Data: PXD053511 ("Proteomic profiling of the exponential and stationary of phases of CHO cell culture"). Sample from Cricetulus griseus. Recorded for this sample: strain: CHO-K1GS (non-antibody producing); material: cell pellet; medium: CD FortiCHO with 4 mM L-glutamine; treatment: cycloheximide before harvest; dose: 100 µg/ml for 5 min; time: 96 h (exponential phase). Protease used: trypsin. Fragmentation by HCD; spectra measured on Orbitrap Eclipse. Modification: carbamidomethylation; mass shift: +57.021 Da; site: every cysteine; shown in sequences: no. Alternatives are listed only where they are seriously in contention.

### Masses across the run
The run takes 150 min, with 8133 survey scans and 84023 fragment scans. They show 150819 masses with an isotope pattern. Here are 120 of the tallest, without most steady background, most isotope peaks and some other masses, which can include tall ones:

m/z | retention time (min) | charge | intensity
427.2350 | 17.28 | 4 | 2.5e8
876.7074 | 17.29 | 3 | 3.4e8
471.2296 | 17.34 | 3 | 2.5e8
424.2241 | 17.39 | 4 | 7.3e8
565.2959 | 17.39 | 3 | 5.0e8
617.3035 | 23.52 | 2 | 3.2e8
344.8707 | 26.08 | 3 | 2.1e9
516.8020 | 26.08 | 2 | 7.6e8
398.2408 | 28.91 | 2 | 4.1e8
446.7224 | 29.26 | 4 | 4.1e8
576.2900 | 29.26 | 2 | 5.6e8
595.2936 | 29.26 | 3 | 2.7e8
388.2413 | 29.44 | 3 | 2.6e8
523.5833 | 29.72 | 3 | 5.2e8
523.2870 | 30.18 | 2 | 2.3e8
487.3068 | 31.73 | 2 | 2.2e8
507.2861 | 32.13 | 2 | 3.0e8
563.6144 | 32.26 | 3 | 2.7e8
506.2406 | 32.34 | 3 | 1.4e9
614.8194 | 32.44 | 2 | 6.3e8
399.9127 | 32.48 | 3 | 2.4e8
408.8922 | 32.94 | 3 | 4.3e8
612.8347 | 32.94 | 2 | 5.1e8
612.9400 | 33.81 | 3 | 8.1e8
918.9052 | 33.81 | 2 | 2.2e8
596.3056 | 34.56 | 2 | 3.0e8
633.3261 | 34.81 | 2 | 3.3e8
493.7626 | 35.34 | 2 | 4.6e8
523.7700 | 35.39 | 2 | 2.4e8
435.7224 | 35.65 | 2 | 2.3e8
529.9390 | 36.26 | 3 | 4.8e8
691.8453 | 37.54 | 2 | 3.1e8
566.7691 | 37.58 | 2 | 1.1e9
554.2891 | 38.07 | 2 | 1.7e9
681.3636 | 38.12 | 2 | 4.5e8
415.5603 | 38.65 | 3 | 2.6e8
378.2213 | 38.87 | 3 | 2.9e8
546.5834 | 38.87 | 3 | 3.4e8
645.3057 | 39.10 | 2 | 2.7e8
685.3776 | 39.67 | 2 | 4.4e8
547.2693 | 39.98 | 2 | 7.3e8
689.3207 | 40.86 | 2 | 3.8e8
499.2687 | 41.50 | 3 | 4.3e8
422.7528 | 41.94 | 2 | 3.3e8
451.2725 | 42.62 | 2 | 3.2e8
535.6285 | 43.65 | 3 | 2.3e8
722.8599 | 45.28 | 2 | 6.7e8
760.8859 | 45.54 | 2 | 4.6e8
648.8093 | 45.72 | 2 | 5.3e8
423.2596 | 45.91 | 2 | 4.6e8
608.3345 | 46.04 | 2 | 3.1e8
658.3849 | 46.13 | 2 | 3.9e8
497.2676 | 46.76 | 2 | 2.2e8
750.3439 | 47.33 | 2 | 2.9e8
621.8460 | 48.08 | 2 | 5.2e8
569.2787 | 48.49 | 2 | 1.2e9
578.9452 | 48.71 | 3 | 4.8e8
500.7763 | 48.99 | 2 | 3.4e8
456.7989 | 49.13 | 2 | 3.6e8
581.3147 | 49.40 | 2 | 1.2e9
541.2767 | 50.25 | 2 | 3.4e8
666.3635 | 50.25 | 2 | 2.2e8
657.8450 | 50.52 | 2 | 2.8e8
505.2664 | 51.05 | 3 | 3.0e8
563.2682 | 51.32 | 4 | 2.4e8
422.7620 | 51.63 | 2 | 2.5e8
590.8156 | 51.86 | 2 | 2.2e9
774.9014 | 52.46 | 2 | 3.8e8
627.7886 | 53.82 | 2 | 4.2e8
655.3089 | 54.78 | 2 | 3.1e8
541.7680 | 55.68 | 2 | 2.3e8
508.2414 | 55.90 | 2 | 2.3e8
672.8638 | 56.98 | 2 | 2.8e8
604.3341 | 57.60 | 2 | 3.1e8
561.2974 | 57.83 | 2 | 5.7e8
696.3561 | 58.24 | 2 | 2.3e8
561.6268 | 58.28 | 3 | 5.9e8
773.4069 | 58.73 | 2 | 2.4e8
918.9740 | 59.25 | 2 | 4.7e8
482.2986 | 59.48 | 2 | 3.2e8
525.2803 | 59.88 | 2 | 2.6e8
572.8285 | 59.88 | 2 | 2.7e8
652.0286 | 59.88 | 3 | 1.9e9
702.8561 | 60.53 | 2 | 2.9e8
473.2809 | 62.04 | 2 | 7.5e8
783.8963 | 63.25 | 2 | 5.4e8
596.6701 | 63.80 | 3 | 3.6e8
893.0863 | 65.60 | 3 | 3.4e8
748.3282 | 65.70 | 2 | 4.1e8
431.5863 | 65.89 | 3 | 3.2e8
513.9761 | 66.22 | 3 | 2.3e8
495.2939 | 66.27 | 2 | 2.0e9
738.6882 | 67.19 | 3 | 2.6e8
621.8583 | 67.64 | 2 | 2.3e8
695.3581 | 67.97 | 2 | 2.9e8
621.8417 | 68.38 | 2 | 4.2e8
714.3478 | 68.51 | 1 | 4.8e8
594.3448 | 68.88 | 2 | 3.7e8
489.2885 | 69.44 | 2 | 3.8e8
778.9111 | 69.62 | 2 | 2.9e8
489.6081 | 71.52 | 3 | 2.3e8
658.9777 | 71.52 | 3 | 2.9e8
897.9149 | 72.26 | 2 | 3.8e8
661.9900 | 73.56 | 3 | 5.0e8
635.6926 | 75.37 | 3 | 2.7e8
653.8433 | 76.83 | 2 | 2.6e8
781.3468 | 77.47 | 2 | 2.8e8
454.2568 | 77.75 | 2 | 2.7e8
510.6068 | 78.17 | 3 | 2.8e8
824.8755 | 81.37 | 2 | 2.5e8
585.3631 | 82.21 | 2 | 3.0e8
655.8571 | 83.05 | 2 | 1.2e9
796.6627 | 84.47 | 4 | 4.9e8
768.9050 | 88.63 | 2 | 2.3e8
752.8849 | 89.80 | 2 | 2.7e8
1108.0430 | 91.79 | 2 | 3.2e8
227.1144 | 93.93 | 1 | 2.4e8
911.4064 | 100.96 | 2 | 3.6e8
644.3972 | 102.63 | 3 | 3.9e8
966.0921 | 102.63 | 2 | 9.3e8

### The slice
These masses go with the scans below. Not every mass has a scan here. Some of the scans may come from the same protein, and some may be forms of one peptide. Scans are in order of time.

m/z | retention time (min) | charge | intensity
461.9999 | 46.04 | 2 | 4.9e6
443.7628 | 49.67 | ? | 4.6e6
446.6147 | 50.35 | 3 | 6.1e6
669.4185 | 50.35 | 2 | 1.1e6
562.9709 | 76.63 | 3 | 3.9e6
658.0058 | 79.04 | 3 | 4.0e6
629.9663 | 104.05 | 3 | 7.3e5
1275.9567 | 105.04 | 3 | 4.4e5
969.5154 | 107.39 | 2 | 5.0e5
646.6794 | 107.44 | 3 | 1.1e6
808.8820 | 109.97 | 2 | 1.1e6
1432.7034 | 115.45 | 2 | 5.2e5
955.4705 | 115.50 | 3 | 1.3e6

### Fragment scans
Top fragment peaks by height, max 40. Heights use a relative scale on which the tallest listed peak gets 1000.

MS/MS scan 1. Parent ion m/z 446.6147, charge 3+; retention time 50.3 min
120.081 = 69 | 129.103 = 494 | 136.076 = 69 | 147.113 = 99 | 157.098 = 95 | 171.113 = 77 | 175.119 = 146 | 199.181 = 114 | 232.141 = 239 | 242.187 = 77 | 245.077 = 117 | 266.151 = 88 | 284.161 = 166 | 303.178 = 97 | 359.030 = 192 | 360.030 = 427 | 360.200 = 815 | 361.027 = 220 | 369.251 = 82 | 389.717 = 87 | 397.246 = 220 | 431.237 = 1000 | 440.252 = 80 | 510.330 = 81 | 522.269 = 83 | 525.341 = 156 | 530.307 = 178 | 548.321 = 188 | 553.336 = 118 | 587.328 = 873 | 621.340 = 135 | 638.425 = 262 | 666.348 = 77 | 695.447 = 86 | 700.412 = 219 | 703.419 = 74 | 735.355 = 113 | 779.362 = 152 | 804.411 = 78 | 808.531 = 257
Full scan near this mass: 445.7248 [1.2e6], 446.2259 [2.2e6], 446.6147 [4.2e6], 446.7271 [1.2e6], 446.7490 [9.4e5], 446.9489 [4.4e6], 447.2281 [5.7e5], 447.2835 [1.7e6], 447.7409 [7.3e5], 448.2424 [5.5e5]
Identified fragments:
129.103 → internal GV-CO
157.098 → internal GV
171.113 → internal IG
175.119 → y1
232.141 → y2
242.187 → b2
266.151 → internal PSV-H2O
284.161 → internal PSV
303.178 → y3
360.200 → y4
397.246 → internal PSVI
431.237 → y5
510.330 → internal PSVII
525.341 → b5
530.307 → y6
587.328 → y7
638.425 → b6
700.412 → y8
808.531 → b8
Peptide call: LKPSVIIGVAGAGR
Estimated confidence: confident
Runners-up: none in contention
Source protein: Malic enzyme (Me2, A0A9J7FCB0)

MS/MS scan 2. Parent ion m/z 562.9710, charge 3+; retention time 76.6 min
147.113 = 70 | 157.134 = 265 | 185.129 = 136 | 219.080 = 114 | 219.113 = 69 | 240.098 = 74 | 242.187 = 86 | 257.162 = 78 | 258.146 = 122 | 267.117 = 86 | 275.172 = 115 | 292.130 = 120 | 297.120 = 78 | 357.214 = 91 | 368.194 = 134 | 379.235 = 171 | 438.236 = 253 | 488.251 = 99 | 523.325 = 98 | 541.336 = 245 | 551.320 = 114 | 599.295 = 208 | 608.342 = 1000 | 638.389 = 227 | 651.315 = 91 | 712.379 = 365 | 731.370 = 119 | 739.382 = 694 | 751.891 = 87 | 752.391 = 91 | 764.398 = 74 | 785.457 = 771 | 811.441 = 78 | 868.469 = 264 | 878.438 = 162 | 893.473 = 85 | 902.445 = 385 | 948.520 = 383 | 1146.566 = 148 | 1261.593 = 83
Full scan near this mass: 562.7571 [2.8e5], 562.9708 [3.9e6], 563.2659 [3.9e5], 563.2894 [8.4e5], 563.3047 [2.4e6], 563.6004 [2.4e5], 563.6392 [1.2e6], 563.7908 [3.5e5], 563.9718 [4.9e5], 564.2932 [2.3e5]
Identified fragments:
147.113 → y1
157.134 → a2
185.129 → b2
242.187 → internal LK
257.162 → y2-H2O
258.146 → y2-NH3
275.172 → y2
292.130 → internal YQ
357.214 → internal LKD
438.236 → y3
488.251 → internal KDPF
523.325 → b5-H2O
541.336 → b5
551.320 → y4
608.342 → y5
638.389 → b6
739.382 → y6
751.891 → y12^2
752.391 → y12^2 M+1
785.457 → b7
902.445 → y7
948.520 → b8
1146.566 → y9
1261.593 → y10
Peptide call: ALLKDPFYMGLYQK
Estimated confidence: confident
Runners-up: none in contention
Source protein: Malic enzyme (Me2, A0A9J7FCB0)

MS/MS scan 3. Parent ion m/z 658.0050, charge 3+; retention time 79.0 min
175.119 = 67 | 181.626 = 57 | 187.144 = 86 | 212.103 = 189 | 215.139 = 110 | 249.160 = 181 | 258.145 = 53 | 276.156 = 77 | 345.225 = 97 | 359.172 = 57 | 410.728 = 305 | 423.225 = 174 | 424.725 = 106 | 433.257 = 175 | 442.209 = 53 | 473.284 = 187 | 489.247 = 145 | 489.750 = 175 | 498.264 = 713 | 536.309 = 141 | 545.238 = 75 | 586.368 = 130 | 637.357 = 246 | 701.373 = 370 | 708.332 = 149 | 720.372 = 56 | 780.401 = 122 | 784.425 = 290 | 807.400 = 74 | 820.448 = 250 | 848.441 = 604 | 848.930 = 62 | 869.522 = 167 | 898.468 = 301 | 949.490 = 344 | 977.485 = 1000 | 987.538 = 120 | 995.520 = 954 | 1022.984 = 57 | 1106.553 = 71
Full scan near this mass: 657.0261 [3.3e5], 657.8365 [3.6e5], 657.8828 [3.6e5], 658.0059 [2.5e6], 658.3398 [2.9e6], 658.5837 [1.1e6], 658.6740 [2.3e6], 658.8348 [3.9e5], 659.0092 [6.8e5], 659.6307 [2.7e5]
Identified fragments:
187.144 → internal TL-CO
212.103 → internal PN
215.139 → internal TL
249.160 → a2
258.145 → y2-H2O
276.156 → y2
359.172 → internal PNF
423.225 → y3
424.725 → b8^2
433.257 → b3
489.247 → b9^2
489.750 → y8-NH3^2
498.264 → y8^2
536.309 → y4
545.238 → internal PGGGFE
637.357 → y5
701.373 → b7
720.372 → internal PNFTLF
784.425 → y6
820.448 → a8
848.441 → b8
848.930 → b15^2
898.468 → y7
949.490 → a9
977.485 → b9
995.520 → y8
1106.553 → y9-H2O
Peptide call: YIRPGGGFEPNFTLFEK
Estimated confidence: confident
Runners-up: none in contention
Source protein: Glutathione peroxidase (Gpx1, A0A9J7CH67)

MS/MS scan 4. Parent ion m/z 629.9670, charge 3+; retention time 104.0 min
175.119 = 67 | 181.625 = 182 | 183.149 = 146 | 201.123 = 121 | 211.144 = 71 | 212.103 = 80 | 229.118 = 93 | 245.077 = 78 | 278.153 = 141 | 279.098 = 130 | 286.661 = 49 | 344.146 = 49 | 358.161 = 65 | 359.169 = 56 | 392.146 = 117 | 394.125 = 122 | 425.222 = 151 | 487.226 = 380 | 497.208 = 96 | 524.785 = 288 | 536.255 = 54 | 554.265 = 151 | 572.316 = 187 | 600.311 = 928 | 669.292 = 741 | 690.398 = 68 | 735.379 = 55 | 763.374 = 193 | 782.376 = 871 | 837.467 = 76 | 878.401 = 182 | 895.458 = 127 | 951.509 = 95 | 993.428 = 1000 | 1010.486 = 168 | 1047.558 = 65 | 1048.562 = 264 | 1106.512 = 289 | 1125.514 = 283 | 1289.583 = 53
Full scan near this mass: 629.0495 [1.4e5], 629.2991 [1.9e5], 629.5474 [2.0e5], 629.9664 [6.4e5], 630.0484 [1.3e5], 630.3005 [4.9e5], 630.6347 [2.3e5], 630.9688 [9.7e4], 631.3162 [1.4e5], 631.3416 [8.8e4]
Identified fragments:
201.123 → internal DL-CO
229.118 → internal DL
245.077 → internal DE
278.153 → y2
279.098 → internal YD
344.146 → internal DDL
358.161 → internal IDE
359.169 → b3
392.146 → internal DEF
394.125 → internal YDD
425.222 → y3
487.226 → b4
536.255 → y4-H2O
554.265 → y4
572.316 → a5
600.311 → b5
669.292 → y5
735.379 → a6
763.374 → b6
782.376 → y6
878.401 → b7
895.458 → y7
993.428 → b8
1010.486 → y8
1106.512 → b9
1125.514 → y9
Peptide call: DRSQLYDDLIDEFMK
Estimated confidence: confident
Runners-up: none in contention
Source protein: Malic enzyme (Me2, A0A9J7FCB0)

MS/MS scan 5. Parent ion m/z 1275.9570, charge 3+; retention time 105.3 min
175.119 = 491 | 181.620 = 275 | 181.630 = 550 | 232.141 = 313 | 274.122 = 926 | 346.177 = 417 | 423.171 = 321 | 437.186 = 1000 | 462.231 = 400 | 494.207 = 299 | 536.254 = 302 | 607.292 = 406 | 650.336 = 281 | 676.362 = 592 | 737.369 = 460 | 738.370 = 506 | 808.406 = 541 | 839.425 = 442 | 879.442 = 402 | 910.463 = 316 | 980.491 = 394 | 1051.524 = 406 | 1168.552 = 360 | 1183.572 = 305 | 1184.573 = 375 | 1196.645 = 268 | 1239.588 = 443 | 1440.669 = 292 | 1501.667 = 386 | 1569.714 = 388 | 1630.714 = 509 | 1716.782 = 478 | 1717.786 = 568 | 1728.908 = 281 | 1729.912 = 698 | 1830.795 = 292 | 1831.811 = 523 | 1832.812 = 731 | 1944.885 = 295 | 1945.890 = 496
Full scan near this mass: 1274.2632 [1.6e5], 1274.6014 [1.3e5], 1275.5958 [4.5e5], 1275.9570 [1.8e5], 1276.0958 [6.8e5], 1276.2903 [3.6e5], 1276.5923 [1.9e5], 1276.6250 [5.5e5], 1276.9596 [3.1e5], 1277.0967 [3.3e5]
Identified fragments:
175.119 → y1
232.141 → y2
274.122 → b3
462.231 → y4
676.362 → y6
839.425 → y7
910.463 → y8
1168.552 → y10
1196.645 → b11
1239.588 → y11
1728.908 → b16
Peptide call: AMASINERPIIFALSNPTAQAECTAEEAYTLTEGR
Estimated confidence: fairly confident
Runners-up: none in contention
Source protein: Malic enzyme (Me2, A0A9J7FCB0)
Probable co-eluting peptide: LCYVALDFEQEMATAASSSSLEK [z=2] - b3 437.186, b4 536.254, b5 607.292, y6 650.336, y7 737.369, y8 808.406, y9 879.442, y10 980.491, y11 1051.524, y17 1830.795

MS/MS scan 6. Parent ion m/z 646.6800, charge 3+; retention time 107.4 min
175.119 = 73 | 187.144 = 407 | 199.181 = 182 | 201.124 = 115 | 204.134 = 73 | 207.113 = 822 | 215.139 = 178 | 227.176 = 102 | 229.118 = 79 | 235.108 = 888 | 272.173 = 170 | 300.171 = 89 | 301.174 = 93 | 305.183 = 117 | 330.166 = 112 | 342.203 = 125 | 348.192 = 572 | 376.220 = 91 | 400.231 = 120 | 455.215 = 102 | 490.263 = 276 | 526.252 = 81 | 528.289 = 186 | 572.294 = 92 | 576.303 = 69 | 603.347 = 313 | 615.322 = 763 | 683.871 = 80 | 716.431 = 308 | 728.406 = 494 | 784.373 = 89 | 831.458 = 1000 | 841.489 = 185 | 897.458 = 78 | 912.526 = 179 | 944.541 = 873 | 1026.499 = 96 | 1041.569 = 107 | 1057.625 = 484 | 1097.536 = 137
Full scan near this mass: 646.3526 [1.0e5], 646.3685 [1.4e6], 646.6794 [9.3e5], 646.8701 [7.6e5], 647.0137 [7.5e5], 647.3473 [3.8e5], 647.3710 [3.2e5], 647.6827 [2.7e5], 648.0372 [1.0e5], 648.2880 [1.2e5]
Identified fragments:
175.119 → y1
187.144 → a2
215.139 → b2
272.173 → y2
330.166 → b3
342.203 → internal IDI
400.231 → y3
455.215 → internal DIEP
526.252 → internal PDIEA
528.289 → y4
572.294 → b5
615.322 → y5
683.871 → y12^2
728.406 → y6
784.373 → b7
841.489 → y7
897.458 → b8
912.526 → y8
1026.499 → b9
1041.569 → y9
1097.536 → b10
Peptide call: TIDIEPDIEALLSQQPR
Estimated confidence: confident
Runners-up: none in contention
Source protein: Glutathione peroxidase (Gpx1, A0A9J7CH67)
Probable co-eluting peptide: SFLLDLLNATGK [z=2] - y2 204.134, b2 235.108, y3 305.183, b3 348.192, y4 376.220, y5 490.263, b5 576.303, y6 603.347, y7 716.431, y8 831.458, y9 944.541, y10 1057.625

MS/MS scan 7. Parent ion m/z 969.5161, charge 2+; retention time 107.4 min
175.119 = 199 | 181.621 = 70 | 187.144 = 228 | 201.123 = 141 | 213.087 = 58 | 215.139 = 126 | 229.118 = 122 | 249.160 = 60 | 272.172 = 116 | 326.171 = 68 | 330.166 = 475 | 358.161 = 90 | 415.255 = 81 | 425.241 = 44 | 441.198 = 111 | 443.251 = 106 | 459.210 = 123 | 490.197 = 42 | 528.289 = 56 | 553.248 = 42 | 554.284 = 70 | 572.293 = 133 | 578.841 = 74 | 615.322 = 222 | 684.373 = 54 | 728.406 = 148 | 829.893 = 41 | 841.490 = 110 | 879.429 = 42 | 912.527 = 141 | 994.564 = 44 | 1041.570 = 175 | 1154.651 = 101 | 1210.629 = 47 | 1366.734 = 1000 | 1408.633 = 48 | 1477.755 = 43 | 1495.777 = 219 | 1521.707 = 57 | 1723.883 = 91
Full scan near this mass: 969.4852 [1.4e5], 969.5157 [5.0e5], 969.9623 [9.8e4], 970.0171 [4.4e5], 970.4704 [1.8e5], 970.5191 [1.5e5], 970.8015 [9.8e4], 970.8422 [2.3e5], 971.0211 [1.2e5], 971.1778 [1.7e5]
The same neutral mass as scan 6, in a different charge state and at about the same time. Shared peaks include scan 6's y1, y2, y4, y5, y6, y7, y8 and y9.
Identified fragments:
175.119 → y1
187.144 → a2
201.123 → internal LS
213.087 → internal PD
215.139 → b2
229.118 → internal ID
272.172 → y2
326.171 → internal PDI
330.166 → b3
358.161 → internal DIE
415.255 → a4
425.241 → b4-H2O
443.251 → b4
528.289 → y4
554.284 → b5-H2O
572.293 → b5
615.322 → y5
728.406 → y6
841.490 → y7
912.527 → y8
1041.570 → y9
1154.651 → y10
1210.629 → b11
1366.734 → y12
1477.755 → y13-H2O
1495.777 → y13
1723.883 → y15
Peptide call: TIDIEPDIEALLSQQPR
Estimated confidence: confident
Runners-up: none in contention
Source protein: Glutathione peroxidase (Gpx1, A0A9J7CH67)

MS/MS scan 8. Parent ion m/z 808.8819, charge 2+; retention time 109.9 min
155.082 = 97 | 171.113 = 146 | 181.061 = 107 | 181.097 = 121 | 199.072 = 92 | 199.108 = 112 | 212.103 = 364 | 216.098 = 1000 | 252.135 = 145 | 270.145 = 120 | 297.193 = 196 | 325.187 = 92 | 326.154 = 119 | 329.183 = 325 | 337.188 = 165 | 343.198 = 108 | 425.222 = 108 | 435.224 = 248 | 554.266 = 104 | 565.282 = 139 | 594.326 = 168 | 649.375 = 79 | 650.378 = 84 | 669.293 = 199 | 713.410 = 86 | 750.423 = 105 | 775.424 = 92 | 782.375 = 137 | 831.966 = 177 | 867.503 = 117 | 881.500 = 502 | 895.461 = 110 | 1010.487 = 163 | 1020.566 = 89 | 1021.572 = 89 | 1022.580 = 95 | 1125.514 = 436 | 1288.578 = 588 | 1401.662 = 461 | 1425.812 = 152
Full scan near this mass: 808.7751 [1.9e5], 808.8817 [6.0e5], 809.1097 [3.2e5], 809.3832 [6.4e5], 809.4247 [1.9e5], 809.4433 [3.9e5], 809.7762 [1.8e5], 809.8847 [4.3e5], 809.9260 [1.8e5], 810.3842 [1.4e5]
Against scan 4, this peptide measures about 271.13 Da lighter. Recurring here: scan 4's y3, y4, y5, y6, y7, y8 and y9. Shifted by that mass: scan 4's b4 to 216.098 (b2 here), b5 to 329.183 (b3 here).
Identified fragments:
199.072 → b2-NH3
216.098 → b2
329.183 → b3
425.222 → y3
554.266 → y4
669.293 → y5
782.375 → y6
895.461 → y7
1010.487 → y8
1125.514 → y9
1288.578 → y10
1401.662 → y11
Peptide call: SQLYDDLIDEFMK
Estimated confidence: confident
Runners-up: none in contention
Source protein: Malic enzyme (Me2, A0A9J7FCB0)

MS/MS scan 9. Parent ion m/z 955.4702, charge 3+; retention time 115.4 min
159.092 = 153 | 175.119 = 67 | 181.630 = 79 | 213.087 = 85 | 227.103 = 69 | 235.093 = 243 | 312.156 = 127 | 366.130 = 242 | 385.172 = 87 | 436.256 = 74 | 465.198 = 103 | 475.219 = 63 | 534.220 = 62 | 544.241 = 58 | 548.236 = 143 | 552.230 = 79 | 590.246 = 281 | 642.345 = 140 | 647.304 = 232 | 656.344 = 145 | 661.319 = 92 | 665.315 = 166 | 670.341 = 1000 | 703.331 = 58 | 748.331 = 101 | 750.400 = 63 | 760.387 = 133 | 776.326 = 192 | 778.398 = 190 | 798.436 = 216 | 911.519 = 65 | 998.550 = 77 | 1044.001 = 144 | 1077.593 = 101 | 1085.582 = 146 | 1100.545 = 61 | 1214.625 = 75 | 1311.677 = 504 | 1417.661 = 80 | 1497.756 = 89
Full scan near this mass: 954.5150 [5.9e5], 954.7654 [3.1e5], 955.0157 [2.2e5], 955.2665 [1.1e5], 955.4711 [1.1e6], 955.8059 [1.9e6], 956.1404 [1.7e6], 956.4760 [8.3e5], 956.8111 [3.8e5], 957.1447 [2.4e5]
Identified fragments:
159.092 → immonium W
213.087 → internal PD
227.103 → internal PE
235.093 → y2
312.156 → internal PDV
366.130 → b3
436.256 → internal PPQI
465.198 → b4
475.219 → internal PDVY
534.220 → b5-H2O
552.230 → b5
590.246 → internal PDVYD
642.345 → internal PESSLK
647.304 → b6-H2O
656.344 → y12^2
665.315 → b6
670.341 → y6
750.400 → a7
760.387 → b7-H2O
776.326 → internal PDVYDW
778.398 → b7
798.436 → y7
911.519 → y8
998.550 → y9
1044.001 → y18^2
1085.582 → y10
1100.545 → y19^2
1214.625 → y11
1311.677 → y12
1497.756 → y13
Peptide call: SDYVSLLPDVYDWPESSLKPPQISE
Estimated confidence: confident
Runners-up: none in contention
Source protein: Malic enzyme (Me2, A0A9J7FCB0)

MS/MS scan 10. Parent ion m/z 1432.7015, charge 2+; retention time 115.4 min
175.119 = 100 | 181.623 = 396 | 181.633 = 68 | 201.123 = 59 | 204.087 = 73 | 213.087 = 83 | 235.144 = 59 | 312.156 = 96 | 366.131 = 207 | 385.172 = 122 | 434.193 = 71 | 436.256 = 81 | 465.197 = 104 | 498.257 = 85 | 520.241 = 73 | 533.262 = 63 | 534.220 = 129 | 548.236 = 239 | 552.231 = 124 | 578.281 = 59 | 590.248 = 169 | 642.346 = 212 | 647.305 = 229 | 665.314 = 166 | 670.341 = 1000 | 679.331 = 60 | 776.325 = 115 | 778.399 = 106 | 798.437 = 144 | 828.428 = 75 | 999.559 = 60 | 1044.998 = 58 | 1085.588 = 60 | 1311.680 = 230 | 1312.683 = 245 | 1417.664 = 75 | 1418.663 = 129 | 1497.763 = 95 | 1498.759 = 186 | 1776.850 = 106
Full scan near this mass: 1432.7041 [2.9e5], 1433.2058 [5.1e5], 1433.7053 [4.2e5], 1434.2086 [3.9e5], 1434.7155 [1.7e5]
The same neutral mass as scan 9, at another charge and at about the same time. The peaks in common include scan 9's b5, b6, b7, y6, y7, y10, y12 and y13.
Identified fragments:
201.123 → internal SL
213.087 → internal PD
312.156 → internal PDV
366.131 → b3
436.256 → internal PPQI
465.197 → b4
534.220 → b5-H2O
552.231 → b5
590.248 → internal PDVYD
642.346 → internal PESSLK
647.305 → b6-H2O
665.314 → b6
670.341 → y6
776.325 → internal PDVYDW
778.399 → b7
798.437 → y7
1085.588 → y10
1311.680 → y12
1312.683 → y12 M+1
1497.763 → y13
Peptide call: SDYVSLLPDVYDWPESSLKPPQISE
Estimated confidence: fairly confident
Runners-up: none in contention
Source protein: Malic enzyme (Me2, A0A9J7FCB0)

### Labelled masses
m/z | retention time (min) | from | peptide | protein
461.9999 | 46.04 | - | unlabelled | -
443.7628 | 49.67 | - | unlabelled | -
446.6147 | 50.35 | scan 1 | LKPSVIIGVAGAGR | Me2
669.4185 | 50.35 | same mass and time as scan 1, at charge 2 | LKPSVIIGVAGAGR | Me2
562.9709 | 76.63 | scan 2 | ALLKDPFYMGLYQK | Me2
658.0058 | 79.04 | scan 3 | YIRPGGGFEPNFTLFEK | Gpx1
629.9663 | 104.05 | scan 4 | DRSQLYDDLIDEFMK | Me2
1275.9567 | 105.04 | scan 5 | AMASINERPIIFALSNPTAQAECTAEEAYTLTEGR | Me2
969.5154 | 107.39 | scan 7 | TIDIEPDIEALLSQQPR | Gpx1
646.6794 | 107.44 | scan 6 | TIDIEPDIEALLSQQPR | Gpx1
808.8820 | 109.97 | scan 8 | SQLYDDLIDEFMK | Me2
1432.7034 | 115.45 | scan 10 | SDYVSLLPDVYDWPESSLKPPQISE | Me2
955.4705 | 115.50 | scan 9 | SDYVSLLPDVYDWPESSLKPPQISE | Me2

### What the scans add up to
- Scans 1, 2, 4, 5, 8, 9 and 10: 6 peptides of Malic enzyme (Me2, A0A9J7FCB0). These scans cover residues 293-306, 308-322, 466-479, 488-522 and 642-666 of its 666 residues.
- Scans 3, 6 and 7: 2 peptides of Glutathione peroxidase (Gpx1, A0A9J7CH67). These scans cover residues 96-112 and 183-199 of its 201 residues.